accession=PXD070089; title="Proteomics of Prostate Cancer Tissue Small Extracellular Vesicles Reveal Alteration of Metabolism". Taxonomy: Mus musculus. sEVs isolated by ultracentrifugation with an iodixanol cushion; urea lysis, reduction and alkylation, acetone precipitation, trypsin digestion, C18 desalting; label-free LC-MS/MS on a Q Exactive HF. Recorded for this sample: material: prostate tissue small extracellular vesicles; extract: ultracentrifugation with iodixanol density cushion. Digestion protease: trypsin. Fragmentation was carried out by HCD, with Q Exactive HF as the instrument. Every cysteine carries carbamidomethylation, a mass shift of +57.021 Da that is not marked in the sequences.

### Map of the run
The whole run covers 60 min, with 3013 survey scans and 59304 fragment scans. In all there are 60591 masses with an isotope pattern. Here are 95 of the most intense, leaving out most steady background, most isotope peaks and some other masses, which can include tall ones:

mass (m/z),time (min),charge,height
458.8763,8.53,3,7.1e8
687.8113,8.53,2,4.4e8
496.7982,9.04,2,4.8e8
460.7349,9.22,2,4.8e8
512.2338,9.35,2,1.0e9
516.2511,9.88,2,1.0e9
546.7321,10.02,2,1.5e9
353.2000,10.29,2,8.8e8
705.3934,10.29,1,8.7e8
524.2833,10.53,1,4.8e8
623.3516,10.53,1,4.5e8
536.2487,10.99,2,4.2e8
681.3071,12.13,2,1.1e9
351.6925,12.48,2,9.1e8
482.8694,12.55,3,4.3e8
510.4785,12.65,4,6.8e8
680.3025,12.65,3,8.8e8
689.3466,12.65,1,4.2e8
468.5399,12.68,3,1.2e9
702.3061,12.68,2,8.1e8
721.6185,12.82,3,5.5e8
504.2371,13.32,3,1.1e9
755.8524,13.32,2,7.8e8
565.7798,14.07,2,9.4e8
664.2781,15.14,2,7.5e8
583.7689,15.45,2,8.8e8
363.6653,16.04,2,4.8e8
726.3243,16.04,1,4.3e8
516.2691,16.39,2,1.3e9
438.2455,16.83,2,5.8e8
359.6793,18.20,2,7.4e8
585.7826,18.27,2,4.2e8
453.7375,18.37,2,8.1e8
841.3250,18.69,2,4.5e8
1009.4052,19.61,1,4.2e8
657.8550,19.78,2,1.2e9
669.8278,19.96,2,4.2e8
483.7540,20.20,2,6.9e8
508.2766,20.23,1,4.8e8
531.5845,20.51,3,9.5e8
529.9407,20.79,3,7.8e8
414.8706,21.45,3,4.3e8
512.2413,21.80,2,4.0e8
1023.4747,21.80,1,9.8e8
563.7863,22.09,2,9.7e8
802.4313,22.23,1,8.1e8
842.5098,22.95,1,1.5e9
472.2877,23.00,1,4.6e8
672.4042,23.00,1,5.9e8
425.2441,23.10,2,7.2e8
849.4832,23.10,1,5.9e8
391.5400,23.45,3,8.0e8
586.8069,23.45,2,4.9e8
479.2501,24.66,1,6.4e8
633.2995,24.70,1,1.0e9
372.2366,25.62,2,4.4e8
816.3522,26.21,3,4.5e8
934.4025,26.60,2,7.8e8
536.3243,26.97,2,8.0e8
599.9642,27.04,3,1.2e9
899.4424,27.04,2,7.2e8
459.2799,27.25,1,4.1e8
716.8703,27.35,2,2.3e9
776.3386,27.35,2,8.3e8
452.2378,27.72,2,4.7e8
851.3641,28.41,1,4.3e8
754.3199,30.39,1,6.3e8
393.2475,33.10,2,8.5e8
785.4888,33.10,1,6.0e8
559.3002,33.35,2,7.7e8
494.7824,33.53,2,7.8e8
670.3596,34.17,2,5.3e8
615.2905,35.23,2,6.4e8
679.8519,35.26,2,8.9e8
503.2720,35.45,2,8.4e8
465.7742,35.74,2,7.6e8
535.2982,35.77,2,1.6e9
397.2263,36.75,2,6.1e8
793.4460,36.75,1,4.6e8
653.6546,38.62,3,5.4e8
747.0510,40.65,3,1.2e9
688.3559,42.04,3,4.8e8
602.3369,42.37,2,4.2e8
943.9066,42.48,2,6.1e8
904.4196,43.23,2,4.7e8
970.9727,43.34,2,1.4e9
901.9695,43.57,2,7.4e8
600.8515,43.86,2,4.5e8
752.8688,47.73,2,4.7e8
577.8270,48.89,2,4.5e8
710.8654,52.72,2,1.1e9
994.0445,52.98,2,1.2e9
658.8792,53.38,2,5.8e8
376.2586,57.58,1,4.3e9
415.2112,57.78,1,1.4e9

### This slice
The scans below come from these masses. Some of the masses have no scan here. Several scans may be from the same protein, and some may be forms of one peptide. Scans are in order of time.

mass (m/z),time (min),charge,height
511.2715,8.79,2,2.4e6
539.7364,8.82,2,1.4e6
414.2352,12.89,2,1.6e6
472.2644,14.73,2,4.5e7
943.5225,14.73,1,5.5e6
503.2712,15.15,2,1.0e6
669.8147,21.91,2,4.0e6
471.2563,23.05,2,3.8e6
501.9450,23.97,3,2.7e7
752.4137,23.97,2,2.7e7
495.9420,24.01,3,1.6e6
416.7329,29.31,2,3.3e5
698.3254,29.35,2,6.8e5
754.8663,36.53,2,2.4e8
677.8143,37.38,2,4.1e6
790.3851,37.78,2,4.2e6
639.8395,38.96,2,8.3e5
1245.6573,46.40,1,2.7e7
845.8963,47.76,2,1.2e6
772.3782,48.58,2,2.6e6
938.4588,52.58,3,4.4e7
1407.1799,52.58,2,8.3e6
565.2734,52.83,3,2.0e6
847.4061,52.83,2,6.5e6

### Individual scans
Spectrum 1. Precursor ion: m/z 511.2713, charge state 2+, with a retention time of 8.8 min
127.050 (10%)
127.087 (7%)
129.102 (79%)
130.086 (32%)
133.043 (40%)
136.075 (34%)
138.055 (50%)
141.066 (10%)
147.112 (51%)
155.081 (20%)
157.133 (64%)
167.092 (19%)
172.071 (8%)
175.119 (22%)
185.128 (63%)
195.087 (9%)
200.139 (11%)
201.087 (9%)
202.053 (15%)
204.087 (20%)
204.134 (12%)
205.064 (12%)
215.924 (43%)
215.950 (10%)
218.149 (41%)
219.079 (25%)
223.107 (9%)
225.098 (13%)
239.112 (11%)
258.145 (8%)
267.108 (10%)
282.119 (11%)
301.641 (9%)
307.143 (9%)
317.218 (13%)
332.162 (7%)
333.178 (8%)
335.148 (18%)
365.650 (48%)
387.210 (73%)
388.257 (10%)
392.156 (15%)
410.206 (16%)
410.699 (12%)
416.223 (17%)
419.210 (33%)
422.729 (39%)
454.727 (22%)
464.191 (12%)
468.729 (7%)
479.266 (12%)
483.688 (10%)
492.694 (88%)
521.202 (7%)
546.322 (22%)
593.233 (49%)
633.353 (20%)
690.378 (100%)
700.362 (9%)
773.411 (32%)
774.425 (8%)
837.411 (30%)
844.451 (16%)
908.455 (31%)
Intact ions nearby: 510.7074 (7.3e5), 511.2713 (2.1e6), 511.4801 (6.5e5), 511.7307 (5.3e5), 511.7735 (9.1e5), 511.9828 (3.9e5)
Annotated peaks: 147.11: y1; 218.15: y2; 317.22: y3; 388.26: y4; 546.32: y6; 633.35: y7; 690.38: y8; 837.41: y9; 419.21: y9++; 908.46: y10; 454.73: y10++; 185.13: b2; 332.16: b3; 129.10: y1-H2O; 130.09: y1-NH3; 200.14: y2-H2O; 773.41: y9-CH4SO; 387.21: y9-CH4SO++; 410.21: y9-H2O++; 410.70: y9-NH3++; 844.45: y10-CH4SO; 422.73: y10-CH4SO++; 157.13: a2
Likeliest peptide: IAM(ox)GSGTAVAK (0.99)
Protein: Sarcoplasmic/endoplasmic reticulum calcium ATPase 1 (Atp2a1, Q8R429) (or a close relative)

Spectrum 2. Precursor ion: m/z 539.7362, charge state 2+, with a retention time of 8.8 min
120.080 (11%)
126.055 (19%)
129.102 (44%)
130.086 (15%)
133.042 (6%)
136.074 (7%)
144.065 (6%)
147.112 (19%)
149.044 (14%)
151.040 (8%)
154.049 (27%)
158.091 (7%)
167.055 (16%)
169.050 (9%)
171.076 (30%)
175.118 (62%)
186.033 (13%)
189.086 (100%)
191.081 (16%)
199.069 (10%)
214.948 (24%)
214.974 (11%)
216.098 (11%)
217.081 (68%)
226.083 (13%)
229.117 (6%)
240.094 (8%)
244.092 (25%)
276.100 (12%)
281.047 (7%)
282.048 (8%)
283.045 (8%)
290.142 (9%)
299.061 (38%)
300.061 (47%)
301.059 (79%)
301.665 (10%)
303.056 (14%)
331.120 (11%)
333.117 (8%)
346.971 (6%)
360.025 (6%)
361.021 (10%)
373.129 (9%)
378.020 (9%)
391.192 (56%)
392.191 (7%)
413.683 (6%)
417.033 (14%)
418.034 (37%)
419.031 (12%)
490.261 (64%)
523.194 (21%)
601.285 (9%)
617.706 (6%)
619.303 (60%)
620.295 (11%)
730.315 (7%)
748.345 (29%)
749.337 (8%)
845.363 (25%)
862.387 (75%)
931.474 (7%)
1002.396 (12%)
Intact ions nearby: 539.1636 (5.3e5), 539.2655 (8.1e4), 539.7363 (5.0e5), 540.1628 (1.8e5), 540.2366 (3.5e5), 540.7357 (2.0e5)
Annotated peaks: 175.12: y1; 290.14: y2; 391.19: y3; 490.26: y4; 619.30: y5; 748.35: y6; 862.39: y7; 217.08: b2; 158.09: y1-NH3; 845.36: y7-NH3; 199.07: b2-H2O; 189.09: a2; 216.10: internal-EN-CO; 226.08: internal-EN-H2O; 229.12: internal-EV; 244.09: internal-EN
Likeliest peptide: SENEEVTDR (0.99)
Protein: Sarcoplasmic/endoplasmic reticulum calcium ATPase 1 (Atp2a1, Q8R429)

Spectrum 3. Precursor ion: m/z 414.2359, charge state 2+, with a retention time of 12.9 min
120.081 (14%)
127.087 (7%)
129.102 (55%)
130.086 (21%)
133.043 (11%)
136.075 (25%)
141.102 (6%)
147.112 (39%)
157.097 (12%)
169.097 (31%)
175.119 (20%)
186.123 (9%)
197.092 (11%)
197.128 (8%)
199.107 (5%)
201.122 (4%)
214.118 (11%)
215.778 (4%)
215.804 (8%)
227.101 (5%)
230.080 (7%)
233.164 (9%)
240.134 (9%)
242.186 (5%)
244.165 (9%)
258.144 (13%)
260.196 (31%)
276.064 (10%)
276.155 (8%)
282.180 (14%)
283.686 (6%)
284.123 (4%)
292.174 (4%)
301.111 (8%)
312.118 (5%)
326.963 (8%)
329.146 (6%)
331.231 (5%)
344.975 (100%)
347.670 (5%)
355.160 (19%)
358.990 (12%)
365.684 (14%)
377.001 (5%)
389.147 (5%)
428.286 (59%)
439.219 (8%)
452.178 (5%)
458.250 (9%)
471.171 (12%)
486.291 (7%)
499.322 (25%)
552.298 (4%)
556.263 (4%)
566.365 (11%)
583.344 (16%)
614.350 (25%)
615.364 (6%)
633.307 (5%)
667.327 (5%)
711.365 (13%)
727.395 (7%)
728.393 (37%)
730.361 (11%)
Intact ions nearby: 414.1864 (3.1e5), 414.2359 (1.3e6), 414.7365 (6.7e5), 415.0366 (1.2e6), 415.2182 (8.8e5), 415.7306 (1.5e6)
Annotated peaks: 147.11: y1; 260.20: y2; 331.23: y3; 428.29: y4; 499.32: y5; 614.35: y6; 728.39: y7; 214.12: b2; 329.15: b3; 129.10: y1-H2O; 130.09: y1-NH3; 242.19: y2-H2O; 711.37: y7-NH3; 197.09: b2-NH3; 312.12: b3-NH3; 186.12: a2; 240.13: internal-APA; 282.18: internal-PAL; 284.12: internal-DAP; 301.11: internal-NDA; 355.16: internal-DAPA
Likeliest peptide: VNDAPALK (0.99)
Protein: Sarcoplasmic/endoplasmic reticulum calcium ATPase 1 (Atp2a1, Q8R429) (or a close relative)

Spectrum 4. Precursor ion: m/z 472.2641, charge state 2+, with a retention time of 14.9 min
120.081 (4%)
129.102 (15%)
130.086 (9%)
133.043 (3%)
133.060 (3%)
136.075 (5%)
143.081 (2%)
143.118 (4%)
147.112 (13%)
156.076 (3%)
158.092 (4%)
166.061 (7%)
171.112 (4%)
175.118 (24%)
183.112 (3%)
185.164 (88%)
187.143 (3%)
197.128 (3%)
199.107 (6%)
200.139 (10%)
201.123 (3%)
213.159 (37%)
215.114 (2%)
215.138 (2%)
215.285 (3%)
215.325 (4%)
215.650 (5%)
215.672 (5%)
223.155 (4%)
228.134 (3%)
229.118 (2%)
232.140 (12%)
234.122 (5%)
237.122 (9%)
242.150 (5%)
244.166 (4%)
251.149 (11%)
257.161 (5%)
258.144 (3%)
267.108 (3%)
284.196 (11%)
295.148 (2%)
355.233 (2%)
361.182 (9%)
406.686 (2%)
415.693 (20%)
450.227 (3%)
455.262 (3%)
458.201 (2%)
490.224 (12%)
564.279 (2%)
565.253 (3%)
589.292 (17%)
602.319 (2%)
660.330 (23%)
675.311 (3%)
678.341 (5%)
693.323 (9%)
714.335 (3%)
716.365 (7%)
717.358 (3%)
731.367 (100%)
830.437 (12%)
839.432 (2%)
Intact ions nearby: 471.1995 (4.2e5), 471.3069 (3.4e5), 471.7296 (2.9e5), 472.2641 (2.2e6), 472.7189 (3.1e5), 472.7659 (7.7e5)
Annotated peaks: 175.12: y1; 232.14: y2; 361.18: y3; 490.22: y4; 589.29: y5; 295.15: y5++; 660.33: y6; 731.37: y7; 830.44: y8; 213.16: b2; 284.20: b3; 355.23: b4; 158.09: y1-NH3; 215.11: y2-NH3; 714.34: y7-NH3; 185.16: a2; 143.08: internal-AA; 143.12: internal-VA-CO; 171.11: internal-VA; 201.12: internal-VE-CO; 229.12: internal-VE; 242.15: internal-VAA
Likeliest peptide: IVAAVEEGR (0.99)
Protein: Sarcoplasmic/endoplasmic reticulum calcium ATPase 1 (Atp2a1, Q8R429) (or a close relative)

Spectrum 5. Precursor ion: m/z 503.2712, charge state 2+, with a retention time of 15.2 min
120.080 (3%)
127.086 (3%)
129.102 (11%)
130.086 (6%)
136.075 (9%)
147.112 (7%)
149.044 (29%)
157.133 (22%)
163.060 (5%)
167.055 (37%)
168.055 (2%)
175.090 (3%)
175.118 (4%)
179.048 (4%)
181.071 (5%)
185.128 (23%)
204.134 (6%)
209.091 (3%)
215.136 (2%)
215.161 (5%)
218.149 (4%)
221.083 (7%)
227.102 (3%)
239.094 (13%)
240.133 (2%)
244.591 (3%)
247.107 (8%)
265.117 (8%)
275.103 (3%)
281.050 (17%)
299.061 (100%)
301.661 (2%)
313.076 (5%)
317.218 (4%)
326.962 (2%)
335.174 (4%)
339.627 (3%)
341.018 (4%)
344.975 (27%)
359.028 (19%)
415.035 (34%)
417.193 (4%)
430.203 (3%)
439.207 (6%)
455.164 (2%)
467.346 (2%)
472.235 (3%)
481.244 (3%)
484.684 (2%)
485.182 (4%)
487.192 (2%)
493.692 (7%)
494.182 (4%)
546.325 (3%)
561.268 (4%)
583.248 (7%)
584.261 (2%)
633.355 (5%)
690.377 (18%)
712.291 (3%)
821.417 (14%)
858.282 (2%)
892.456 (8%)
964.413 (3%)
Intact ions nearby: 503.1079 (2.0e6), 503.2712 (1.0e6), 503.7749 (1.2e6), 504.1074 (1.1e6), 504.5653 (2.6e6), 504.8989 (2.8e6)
Against scan 1, this peptide measures about 16.00 Da lighter. Recurring here: scan 1's b2, y1, y2, y3, y6, y7 and y8. Shifted by that mass: scan 1's y9 to 821.42, y10 to 892.46.
Annotated peaks: 147.11: y1; 218.15: y2; 317.22: y3; 546.33: y6; 633.36: y7; 690.38: y8; 821.42: y9; 892.46: y10; 185.13: b2; 129.10: y1-H2O; 130.09: y1-NH3; 157.13: a2
Likeliest peptide: IAMGSGTAVAK (0.90)
Protein: Sarcoplasmic/endoplasmic reticulum calcium ATPase 1 (Atp2a1, Q8R429) (or a close relative)

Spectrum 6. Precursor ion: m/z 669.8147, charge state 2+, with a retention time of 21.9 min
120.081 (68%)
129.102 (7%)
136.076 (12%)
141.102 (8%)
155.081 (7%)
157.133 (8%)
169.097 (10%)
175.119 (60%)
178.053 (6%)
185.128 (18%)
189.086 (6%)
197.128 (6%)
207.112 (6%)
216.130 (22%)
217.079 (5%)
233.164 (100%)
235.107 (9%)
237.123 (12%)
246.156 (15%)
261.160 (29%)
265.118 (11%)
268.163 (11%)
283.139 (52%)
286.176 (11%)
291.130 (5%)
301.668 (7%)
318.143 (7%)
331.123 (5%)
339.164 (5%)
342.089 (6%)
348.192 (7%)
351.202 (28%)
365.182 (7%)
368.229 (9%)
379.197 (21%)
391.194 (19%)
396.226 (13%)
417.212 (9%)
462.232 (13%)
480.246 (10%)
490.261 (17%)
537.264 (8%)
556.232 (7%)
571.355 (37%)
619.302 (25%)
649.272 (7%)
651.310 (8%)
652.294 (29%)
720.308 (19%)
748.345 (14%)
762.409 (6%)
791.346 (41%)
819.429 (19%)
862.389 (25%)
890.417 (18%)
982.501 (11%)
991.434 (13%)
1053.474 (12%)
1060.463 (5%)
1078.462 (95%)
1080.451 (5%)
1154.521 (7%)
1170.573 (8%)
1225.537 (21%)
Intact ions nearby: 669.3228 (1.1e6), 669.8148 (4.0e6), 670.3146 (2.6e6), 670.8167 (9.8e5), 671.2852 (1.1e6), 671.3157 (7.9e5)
Compared with scan 2, the neutral mass is about 260.16 Da heavier. The peaks in common include scan 2's y1, y3, y4, y5, y6 and y7.
Annotated peaks: 175.12: y1; 391.19: y3; 490.26: y4; 619.30: y5; 748.35: y6; 862.39: y7; 991.43: y8; 1078.46: y9; 1225.54: y10; 261.16: b2; 348.19: b3; 1060.46: y9-H2O; 233.16: a2; 207.11: internal-FS-CO; 235.11: internal-FS; 331.12: internal-SEN; 120.08: immonium F
Likeliest peptide: IFSENEEVTDR (0.99)
Protein: Sarcoplasmic/endoplasmic reticulum calcium ATPase 1 (Atp2a1, Q8R429)

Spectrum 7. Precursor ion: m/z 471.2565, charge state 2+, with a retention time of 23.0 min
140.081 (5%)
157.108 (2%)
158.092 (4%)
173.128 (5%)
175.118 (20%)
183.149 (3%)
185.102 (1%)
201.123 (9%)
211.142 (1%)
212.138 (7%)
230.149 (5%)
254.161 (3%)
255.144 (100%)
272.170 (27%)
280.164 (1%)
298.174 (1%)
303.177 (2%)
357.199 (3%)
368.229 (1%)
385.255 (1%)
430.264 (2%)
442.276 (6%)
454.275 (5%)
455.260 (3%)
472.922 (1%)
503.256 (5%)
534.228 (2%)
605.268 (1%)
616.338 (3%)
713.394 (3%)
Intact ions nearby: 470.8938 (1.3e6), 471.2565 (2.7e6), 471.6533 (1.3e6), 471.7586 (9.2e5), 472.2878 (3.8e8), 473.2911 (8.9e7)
Annotated peaks: 175.12: y1; 303.18: y2; 503.26: y4; 616.34: y5; 713.39: y6; 357.20: y6++; 157.11: y1-H2O; 158.09: y1-NH3; 201.12: a2; 298.17: a3
Likeliest peptide: DLPLAEQR (0.99)
Protein: Sarcoplasmic/endoplasmic reticulum calcium ATPase 1 (Atp2a1, Q8R429)

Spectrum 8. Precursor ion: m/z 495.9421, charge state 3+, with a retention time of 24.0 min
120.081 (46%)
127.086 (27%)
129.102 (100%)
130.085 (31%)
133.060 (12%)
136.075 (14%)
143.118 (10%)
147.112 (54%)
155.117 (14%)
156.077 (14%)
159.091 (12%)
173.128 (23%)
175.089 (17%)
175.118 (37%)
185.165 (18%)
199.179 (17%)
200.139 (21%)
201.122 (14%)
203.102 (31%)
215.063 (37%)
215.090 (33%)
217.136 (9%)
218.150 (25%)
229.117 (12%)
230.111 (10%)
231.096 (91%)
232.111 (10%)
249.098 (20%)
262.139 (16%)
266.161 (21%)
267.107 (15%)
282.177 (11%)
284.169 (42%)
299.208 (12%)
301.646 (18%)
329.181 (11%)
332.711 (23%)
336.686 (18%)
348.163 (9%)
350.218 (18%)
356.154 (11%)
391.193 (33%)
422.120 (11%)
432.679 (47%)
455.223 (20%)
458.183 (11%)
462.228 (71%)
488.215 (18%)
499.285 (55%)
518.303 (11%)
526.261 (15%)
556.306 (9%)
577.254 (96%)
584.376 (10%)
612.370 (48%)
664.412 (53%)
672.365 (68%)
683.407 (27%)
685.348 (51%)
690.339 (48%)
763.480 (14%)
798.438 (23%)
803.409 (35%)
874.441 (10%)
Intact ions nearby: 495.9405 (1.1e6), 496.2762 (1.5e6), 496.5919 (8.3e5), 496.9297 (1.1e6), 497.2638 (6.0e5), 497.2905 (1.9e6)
Annotated peaks: 147.11: y1; 218.15: y2; 672.37: y8; 336.69: y8++; 803.41: y9; 874.44: y10; 200.14: b2; 329.18: b3; 499.29: b5; 612.37: b6; 683.41: b7; 129.10: y1-H2O; 130.09: y1-NH3; 201.12: y2-NH3; 299.21: y3-H2O; 584.38: a6
Likeliest peptide: KAEIGIAMGSGT(-h2o)AVAK (0.40) or KAEIGIAMGS(-h2o)GTAVAK (0.40)
Protein: Sarcoplasmic/endoplasmic reticulum calcium ATPase 1 (Atp2a1, Q8R429) (or a close relative), if the peptide is right

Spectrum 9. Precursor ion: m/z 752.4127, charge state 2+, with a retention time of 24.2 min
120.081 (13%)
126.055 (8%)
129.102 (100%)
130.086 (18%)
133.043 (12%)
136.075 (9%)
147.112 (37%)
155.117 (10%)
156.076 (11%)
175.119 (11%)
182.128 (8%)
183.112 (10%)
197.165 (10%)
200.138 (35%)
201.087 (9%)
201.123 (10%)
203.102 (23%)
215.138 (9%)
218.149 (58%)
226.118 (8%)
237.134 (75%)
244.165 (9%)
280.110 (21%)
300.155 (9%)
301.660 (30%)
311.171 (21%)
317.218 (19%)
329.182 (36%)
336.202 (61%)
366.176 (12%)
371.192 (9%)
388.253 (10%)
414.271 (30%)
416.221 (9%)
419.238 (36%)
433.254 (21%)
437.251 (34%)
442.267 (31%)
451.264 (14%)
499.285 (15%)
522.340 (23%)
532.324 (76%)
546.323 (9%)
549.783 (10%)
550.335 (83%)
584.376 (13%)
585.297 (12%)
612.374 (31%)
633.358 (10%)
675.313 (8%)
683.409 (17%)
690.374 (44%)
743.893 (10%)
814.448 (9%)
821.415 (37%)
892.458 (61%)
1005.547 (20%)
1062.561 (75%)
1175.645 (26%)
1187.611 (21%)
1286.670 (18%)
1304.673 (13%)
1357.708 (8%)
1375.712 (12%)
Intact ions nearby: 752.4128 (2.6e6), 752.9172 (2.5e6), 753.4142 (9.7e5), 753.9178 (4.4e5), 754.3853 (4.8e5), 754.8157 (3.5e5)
Relative to scan 5, this peptide measures about 498.28 Da heavier. The peaks in common include scan 5's y1, y2, y3, y6, y7, y8, y9 and y10. Moved by the same mass: that scan's b2 to 683.41 (b7 here).
Annotated peaks: 147.11: y1; 218.15: y2; 317.22: y3; 388.25: y4; 546.32: y6; 633.36: y7; 690.37: y8; 821.42: y9; 892.46: y10; 1005.55: y11; 1062.56: y12; 1175.65: y13; 1304.67: y14; 1375.71: y15; 200.14: b2; 329.18: b3; 442.27: b4; 499.29: b5; 612.37: b6; 683.41: b7; 814.45: b8; 1187.61: b13; 1286.67: b14; 1357.71: b15; 129.10: y1-H2O; 130.09: y1-NH3; 201.12: y2-NH3; 182.13: b2-H2O; 183.11: b2-NH3; 311.17: b3-H2O; 549.78: b12-H2O++; 585.30: b13-H2O++; 414.27: a4; 584.38: a6; 743.89: parent-NH3++; 201.09: internal-AE; 300.16: internal-EIG; 371.19: internal-AEIG
Likeliest peptide: KAEIGIAMGSGTAVAK (0.99)
Protein: Sarcoplasmic/endoplasmic reticulum calcium ATPase 1 (Atp2a1, Q8R429) (or a close relative)

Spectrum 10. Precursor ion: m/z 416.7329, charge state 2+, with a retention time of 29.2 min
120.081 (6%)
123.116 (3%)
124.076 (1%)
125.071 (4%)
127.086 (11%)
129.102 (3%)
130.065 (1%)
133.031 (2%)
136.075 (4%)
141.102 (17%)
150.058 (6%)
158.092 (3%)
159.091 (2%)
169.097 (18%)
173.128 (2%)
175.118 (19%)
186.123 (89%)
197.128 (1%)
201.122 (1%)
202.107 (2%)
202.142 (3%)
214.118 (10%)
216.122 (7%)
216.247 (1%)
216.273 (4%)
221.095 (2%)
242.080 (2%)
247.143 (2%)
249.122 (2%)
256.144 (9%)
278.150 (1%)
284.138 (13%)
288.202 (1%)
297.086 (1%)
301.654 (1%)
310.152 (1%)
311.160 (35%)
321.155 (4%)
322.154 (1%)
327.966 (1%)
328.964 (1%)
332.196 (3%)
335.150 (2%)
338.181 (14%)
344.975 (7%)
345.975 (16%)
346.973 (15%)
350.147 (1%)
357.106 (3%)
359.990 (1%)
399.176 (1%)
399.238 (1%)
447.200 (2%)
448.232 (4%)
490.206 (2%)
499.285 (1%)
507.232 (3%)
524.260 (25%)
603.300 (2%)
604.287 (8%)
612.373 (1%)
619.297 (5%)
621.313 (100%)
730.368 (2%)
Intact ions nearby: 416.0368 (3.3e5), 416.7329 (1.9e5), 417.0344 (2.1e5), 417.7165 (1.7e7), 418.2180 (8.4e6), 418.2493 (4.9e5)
Annotated peaks: 150.06: y1; 221.10: y2; 499.29: b5; 612.37: b6
Likeliest peptide: KAEIGIAM (0.35)
Protein: Sarcoplasmic/endoplasmic reticulum calcium ATPase 1 (Atp2a1, Q8R429) (or a close relative), if the peptide is right

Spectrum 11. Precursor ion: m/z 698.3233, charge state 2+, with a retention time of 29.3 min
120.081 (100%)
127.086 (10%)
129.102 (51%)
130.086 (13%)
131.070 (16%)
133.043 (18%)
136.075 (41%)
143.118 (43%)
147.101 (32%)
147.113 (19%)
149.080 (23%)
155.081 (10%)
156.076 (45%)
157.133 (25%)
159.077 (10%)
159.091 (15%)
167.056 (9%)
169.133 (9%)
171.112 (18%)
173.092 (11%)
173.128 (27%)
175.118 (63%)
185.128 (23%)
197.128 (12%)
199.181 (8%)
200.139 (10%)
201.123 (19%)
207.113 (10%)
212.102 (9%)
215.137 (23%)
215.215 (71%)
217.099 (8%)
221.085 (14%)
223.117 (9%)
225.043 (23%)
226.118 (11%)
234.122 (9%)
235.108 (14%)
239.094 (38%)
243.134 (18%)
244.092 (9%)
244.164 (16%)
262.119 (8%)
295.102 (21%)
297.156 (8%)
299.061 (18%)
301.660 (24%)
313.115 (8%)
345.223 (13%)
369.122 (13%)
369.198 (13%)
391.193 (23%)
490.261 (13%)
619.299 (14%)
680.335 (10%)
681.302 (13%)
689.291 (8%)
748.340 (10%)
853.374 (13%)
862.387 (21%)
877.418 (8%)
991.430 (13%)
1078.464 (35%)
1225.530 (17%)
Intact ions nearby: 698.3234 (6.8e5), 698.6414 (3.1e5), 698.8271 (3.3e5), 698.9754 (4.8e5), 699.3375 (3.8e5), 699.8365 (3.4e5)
Relative to scan 6, this peptide measures about 57.02 Da heavier. Recurring here: that scan's y3, y4, y5, y6, y7, y8, y9 and y10.
Annotated peaks: 175.12: y1; 391.19: y3; 490.26: y4; 619.30: y5; 748.34: y6; 862.39: y7; 991.43: y8; 1078.46: y9; 1225.53: y10; 171.11: b2; 143.12: a2; 120.08: immonium F
Likeliest peptide: GIFSENEEVTDR (0.99)
Protein: Sarcoplasmic/endoplasmic reticulum calcium ATPase 1 (Atp2a1, Q8R429)

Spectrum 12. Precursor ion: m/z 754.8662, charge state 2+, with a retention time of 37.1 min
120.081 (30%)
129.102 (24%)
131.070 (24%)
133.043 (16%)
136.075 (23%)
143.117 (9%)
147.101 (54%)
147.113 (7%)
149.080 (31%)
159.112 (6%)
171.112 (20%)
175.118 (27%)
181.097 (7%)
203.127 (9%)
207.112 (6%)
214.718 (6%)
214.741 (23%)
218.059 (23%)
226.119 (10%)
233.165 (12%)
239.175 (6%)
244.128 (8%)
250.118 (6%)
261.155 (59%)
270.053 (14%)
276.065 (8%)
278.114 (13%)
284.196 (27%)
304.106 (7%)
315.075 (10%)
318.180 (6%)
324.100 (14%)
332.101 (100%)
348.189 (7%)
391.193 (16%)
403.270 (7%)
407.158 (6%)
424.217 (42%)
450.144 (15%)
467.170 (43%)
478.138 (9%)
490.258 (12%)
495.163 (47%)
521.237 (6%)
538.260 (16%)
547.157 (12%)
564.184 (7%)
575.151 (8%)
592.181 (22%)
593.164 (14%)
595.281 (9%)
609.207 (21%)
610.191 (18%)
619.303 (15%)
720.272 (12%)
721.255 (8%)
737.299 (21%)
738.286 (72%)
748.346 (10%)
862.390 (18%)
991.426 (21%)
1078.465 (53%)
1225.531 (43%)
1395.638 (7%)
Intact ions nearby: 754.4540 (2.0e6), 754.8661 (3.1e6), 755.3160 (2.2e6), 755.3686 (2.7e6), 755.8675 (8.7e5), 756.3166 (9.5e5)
Relative to scan 11, this peptide measures about 113.09 Da heavier. The peaks in common include that scan's y3, y4, y5, y6, y7, y8, y9 and y10. Moved by the same mass: scan 11's b2 to 284.20 (b3 here).
Annotated peaks: 175.12: y1; 391.19: y3; 490.26: y4; 619.30: y5; 748.35: y6; 862.39: y7; 991.43: y8; 1078.47: y9; 1225.53: y10; 1395.64: y12; 171.11: b2; 284.20: b3; 143.12: a2; 318.18: internal-GIF; 348.19: internal-IFS; 120.08: immonium F
Likeliest peptide: IGIFSENEEVTDR (0.99)
Protein: Sarcoplasmic/endoplasmic reticulum calcium ATPase 1 (Atp2a1, Q8R429)

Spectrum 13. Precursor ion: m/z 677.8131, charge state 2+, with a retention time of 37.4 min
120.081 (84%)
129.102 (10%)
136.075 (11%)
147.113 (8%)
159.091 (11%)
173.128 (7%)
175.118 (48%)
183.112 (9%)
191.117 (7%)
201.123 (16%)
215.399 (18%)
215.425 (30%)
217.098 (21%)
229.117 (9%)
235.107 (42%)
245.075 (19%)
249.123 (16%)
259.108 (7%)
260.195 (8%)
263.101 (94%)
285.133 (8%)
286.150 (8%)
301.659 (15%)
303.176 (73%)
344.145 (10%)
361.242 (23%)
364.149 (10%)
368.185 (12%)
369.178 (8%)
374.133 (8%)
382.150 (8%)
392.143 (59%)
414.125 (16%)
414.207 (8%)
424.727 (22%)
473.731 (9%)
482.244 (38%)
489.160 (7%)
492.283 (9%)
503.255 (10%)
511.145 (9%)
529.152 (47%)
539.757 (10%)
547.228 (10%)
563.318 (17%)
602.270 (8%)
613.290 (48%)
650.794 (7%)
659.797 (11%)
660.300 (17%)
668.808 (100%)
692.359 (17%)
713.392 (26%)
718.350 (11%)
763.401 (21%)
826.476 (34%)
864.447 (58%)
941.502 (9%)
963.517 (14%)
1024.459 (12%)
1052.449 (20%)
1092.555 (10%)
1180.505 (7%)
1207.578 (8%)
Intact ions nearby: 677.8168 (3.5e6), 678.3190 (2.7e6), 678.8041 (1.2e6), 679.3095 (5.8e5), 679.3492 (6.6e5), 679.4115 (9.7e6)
Annotated peaks: none made
Likeliest peptide: no confident match

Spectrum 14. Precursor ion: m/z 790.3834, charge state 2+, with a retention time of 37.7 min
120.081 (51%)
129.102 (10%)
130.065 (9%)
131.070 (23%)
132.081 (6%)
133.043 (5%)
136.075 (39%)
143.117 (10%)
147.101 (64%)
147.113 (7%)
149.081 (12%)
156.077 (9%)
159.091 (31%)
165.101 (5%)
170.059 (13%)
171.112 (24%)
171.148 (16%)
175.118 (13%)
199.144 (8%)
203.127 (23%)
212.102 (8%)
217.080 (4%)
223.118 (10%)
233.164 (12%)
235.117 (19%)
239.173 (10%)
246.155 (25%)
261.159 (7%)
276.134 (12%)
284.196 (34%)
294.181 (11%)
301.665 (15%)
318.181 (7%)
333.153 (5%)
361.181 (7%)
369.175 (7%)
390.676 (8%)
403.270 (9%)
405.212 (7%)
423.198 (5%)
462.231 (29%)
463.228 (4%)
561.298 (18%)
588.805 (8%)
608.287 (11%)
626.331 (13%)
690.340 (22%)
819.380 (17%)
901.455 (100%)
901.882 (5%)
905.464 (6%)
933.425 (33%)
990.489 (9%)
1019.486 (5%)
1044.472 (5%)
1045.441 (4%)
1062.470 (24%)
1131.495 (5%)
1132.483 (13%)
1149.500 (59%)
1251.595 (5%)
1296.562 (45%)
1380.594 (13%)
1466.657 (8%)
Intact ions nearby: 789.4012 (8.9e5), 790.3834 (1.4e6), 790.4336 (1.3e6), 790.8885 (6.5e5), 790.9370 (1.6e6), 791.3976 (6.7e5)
Compared with scan 12, this peptide measures about 71.03 Da heavier. Recurring here: scan 12's b2 and b3. Shifted by that mass: scan 12's y1 to 246.16 (y2 here), y3 to 462.23 (y4 here), y4 to 561.30 (y5 here), y5 to 690.34 (y6 here), y6 to 819.38 (y7 here).
Annotated peaks: 246.16: y2; 361.18: y3; 462.23: y4; 561.30: y5; 690.34: y6; 819.38: y7; 933.43: y8; 1062.47: y9; 1149.50: y10; 1296.56: y11; 171.11: b2; 284.20: b3; 1045.44: y9-NH3; 1131.50: y10-H2O; 1132.48: y10-NH3; 143.12: a2; 217.08: internal-SE; 233.16: internal-IF-CO; 261.16: internal-IF; 318.18: internal-GIF; 405.21: internal-GIFS; 120.08: immonium F
Likeliest peptide: IGIFSENEEVTDRA (0.99)
Protein: Sarcoplasmic/endoplasmic reticulum calcium ATPase 1 (Atp2a1, Q8R429)

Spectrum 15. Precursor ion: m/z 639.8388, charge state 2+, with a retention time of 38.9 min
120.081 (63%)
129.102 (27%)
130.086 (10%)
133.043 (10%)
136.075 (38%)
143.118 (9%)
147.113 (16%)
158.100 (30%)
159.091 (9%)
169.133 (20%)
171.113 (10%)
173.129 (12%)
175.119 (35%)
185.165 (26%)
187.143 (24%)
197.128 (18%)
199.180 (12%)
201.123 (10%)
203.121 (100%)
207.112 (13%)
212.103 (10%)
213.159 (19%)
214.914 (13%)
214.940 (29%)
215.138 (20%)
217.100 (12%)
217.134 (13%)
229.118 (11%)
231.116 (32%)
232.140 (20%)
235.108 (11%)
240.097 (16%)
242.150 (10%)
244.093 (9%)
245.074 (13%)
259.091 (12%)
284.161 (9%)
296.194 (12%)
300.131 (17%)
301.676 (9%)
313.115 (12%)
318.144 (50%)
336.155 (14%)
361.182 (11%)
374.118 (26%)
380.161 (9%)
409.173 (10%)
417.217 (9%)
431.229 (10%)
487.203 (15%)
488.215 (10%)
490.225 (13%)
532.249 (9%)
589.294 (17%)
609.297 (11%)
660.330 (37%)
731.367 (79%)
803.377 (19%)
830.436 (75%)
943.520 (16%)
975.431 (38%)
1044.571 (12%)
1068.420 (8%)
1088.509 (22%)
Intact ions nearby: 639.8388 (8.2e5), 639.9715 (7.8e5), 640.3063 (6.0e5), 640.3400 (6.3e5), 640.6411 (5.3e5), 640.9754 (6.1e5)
Relative to scan 4, this peptide measures about 335.15 Da heavier. Recurring here: scan 4's y1, y2, y3, y4, y5, y6, y7 and y8.
Annotated peaks: 175.12: y1; 232.14: y2; 361.18: y3; 490.23: y4; 589.29: y5; 660.33: y6; 731.37: y7; 830.44: y8; 943.52: y9; 1044.57: y10; 235.11: b2; 336.16: b3; 318.14: b3-H2O; 431.23: b4-H2O; 207.11: a2; 242.15: internal-VAA; 120.08: immonium F
Likeliest peptide: FSTIVAAVEEGR (0.99)
Protein: Sarcoplasmic/endoplasmic reticulum calcium ATPase 1 (Atp2a1, Q8R429) (or a close relative)

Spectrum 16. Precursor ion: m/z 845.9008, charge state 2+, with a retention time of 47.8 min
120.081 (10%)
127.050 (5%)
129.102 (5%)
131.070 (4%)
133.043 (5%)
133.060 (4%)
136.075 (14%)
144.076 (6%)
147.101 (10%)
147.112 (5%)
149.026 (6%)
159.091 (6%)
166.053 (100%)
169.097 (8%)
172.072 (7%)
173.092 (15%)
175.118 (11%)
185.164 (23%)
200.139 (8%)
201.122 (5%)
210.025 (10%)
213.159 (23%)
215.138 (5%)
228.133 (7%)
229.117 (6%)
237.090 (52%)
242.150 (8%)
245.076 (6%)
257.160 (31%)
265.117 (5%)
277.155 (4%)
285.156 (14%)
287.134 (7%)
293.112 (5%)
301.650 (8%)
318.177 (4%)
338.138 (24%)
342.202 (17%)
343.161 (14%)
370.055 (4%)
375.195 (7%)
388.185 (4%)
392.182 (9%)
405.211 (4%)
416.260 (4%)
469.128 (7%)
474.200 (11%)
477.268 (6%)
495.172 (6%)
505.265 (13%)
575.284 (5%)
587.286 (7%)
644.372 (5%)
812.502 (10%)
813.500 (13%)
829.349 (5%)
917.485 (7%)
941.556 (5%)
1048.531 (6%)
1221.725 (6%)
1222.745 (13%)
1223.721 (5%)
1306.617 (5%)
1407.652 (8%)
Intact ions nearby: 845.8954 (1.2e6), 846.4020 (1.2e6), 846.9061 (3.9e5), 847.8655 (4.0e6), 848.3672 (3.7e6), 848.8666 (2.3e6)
Annotated peaks: 166.05: y1; 237.09: y2; 338.14: y3; 213.16: b2; 342.20: b3; 505.27: b4; 173.09: y2-CH4SO; 185.16: a2; 477.27: a4; 392.18: internal-VEY; 405.21: internal-YLQ; 495.17: internal-SYDE; 136.08: immonium Y
Likeliest peptide: IVEYLQSYDEITAM(ox) (0.80)
Protein: Sarcoplasmic/endoplasmic reticulum calcium ATPase 1 (Atp2a1, Q8R429), if the peptide is right

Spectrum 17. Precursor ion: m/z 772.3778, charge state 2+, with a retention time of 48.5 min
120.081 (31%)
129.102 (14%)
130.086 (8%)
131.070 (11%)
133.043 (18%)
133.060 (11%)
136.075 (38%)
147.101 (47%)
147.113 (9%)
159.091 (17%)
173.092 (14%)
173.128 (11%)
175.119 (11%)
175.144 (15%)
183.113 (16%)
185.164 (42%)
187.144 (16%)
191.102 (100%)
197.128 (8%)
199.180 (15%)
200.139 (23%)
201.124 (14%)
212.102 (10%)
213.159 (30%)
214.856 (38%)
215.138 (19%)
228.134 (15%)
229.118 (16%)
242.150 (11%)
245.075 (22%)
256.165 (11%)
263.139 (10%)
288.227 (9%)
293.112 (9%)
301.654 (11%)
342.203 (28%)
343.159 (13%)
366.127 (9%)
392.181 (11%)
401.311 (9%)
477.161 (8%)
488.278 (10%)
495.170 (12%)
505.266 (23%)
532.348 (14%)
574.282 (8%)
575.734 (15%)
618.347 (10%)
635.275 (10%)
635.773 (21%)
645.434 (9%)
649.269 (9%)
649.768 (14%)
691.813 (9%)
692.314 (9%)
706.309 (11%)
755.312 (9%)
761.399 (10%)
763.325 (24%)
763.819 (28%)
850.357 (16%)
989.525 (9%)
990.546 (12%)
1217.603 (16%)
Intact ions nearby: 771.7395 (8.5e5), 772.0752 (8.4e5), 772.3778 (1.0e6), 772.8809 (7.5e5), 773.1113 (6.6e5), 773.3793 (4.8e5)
Annotated peaks: 191.10: y2; 213.16: b2; 342.20: b3; 505.27: b4; 618.35: b5; 173.09: y2-H2O; 185.16: a2; 366.13: internal-SYD; 392.18: internal-VEY; 495.17: internal-SYDE; 136.08: immonium Y
Likeliest peptide: IVEYLQSYDEITA (0.70)
Protein: Sarcoplasmic/endoplasmic reticulum calcium ATPase 1 (Atp2a1, Q8R429), if the peptide is right

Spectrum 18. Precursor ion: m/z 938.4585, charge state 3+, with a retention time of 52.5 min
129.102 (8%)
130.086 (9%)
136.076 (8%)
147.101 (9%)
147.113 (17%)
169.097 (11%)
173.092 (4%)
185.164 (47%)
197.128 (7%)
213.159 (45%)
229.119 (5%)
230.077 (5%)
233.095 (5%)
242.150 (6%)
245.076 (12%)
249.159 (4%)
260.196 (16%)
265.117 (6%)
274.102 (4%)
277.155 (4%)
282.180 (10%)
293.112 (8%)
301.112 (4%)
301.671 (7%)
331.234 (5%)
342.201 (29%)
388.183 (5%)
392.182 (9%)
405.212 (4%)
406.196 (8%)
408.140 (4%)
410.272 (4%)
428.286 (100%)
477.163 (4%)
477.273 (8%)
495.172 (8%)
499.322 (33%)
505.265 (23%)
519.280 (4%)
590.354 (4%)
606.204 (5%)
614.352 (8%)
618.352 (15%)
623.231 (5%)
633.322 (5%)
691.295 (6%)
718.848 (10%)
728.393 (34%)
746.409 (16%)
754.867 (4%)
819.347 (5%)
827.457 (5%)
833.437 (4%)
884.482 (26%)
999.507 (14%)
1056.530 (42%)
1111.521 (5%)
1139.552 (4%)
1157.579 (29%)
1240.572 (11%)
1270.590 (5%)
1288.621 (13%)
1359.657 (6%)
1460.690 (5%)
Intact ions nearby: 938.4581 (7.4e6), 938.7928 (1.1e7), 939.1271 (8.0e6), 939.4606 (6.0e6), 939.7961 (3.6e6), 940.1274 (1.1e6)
Relative to scan 3, this peptide measures about 1985.90 Da heavier. The peaks in common include that scan's y1, y2, y3, y4, y5, y6 and y7.
Annotated peaks: 147.11: y1; 260.20: y2; 331.23: y3; 428.29: y4; 499.32: y5; 614.35: y6; 728.39: y7; 827.46: y8; 884.48: y9; 999.51: y10; 1056.53: y11; 1157.58: y12; 1288.62: y13; 1359.66: y14; 1460.69: y15; 213.16: b2; 342.20: b3; 505.27: b4; 618.35: b5; 746.41: b6; 833.44: b7; 1111.52: b9; 1240.57: b10; 129.10: y1-H2O; 130.09: y1-NH3; 185.16: a2; 477.27: a4; 590.35: a5; 169.10: internal-AP; 173.09: internal-TA; 229.12: internal-VE; 230.08: internal-ND; 233.10: internal-MT; 242.15: internal-LQ; 245.08: internal-DE; 249.16: internal-YL-CO; 265.12: internal-EY-CO; 274.10: internal-TGD; 277.16: internal-YL; 282.18: internal-PAL; 293.11: internal-EY; 301.11: internal-NDA; 388.18: internal-EYL-H2O; 392.18: internal-VEY; 405.21: internal-YLQ; 406.20: internal-EYL; 408.14: internal-YDE; 495.17: internal-SYDE; 136.08: immonium Y
Likeliest peptide: IVEYLQSYDEITAMTGDGVNDAPALK (0.99)
Protein: Sarcoplasmic/endoplasmic reticulum calcium ATPase 1 (Atp2a1, Q8R429)

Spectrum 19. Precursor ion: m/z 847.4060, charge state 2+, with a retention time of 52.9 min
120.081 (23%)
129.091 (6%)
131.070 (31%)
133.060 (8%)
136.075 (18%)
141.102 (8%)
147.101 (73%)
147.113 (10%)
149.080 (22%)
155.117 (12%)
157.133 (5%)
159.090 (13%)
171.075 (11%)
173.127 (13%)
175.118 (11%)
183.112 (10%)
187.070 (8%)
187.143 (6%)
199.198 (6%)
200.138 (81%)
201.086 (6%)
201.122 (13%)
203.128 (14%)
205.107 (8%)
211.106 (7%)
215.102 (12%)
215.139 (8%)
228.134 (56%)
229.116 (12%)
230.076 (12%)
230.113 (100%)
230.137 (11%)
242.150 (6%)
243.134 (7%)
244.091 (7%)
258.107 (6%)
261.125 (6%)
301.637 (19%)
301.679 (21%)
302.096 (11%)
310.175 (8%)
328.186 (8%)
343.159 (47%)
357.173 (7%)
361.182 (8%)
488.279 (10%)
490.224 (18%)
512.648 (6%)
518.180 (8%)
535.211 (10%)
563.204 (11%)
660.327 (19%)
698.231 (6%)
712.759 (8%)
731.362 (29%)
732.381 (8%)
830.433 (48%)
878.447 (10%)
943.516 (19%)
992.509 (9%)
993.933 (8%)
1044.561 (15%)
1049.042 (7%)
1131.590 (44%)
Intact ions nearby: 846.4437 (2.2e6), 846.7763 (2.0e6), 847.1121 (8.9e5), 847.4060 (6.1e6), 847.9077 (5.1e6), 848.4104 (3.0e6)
Compared with scan 15, this peptide measures about 415.13 Da heavier. Recurring here: scan 15's y1, y3, y4, y6, y7, y8, y9 and y10.
Annotated peaks: 175.12: y1; 361.18: y3; 490.22: y4; 660.33: y6; 731.36: y7; 830.43: y8; 943.52: y9; 1044.56: y10; 1131.59: y11; 187.07: b2; 302.10: b3; 563.20: b5; 535.21: a5; 242.15: internal-VAA; 120.08: immonium F
Likeliest peptide: ADDNFSTIVAAVEEGR (0.99)
Protein: Sarcoplasmic/endoplasmic reticulum calcium ATPase 1 (Atp2a1, Q8R429) (or a close relative)

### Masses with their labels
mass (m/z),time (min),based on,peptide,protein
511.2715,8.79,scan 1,IAM(ox)GSGTAVAK,Atp2a1 (or a close relative)
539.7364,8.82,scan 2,SENEEVTDR,Atp2a1
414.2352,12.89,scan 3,VNDAPALK,Atp2a1 (or a close relative)
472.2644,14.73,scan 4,IVAAVEEGR,Atp2a1 (or a close relative)
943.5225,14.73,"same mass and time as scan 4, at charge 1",IVAAVEEGR,Atp2a1 (or a close relative)
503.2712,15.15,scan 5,IAMGSGTAVAK,Atp2a1 (or a close relative)
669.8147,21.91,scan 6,IFSENEEVTDR,Atp2a1
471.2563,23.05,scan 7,DLPLAEQR,Atp2a1
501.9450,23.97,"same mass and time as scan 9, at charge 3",KAEIGIAMGSGTAVAK,Atp2a1 (or a close relative)
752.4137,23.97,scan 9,KAEIGIAMGSGTAVAK,Atp2a1 (or a close relative)
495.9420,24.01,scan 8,KAEIGIAMGSGT(-h2o)AVAK (only a guess),"Atp2a1 (or a close relative), if the peptide is right"
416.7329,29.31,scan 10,KAEIGIAM (only a guess),"Atp2a1 (or a close relative), if the peptide is right"
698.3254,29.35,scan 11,GIFSENEEVTDR,Atp2a1
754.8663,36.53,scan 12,IGIFSENEEVTDR,Atp2a1
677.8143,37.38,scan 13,no label,-
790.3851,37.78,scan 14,IGIFSENEEVTDRA,Atp2a1
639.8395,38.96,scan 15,FSTIVAAVEEGR,Atp2a1 (or a close relative)
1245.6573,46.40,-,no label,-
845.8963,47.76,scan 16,IVEYLQSYDEITAM(ox) (uncertain),"Atp2a1, if the peptide is right"
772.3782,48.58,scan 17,IVEYLQSYDEITA (uncertain),"Atp2a1, if the peptide is right"
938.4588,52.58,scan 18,IVEYLQSYDEITAMTGDGVNDAPALK,Atp2a1
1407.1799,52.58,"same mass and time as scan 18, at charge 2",IVEYLQSYDEITAMTGDGVNDAPALK,Atp2a1
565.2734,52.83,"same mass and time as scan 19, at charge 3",ADDNFSTIVAAVEEGR,Atp2a1 (or a close relative)
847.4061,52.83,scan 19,ADDNFSTIVAAVEEGR,Atp2a1 (or a close relative)

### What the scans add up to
- Scans 1, 2, 3, 4, 5, 6, 7, 9, 11, 12, 14, 15, 18 and 19: 13 peptides of Sarcoplasmic/endoplasmic reticulum calcium ATPase 1 (Atp2a1, Q8R429). These scans cover residues 639-652, 660-667, 687-728 and 736-751 of its 994 residues. 6 of the peptides could also come from a close relative. Scans 8, 10, 16 and 17 may belong here too.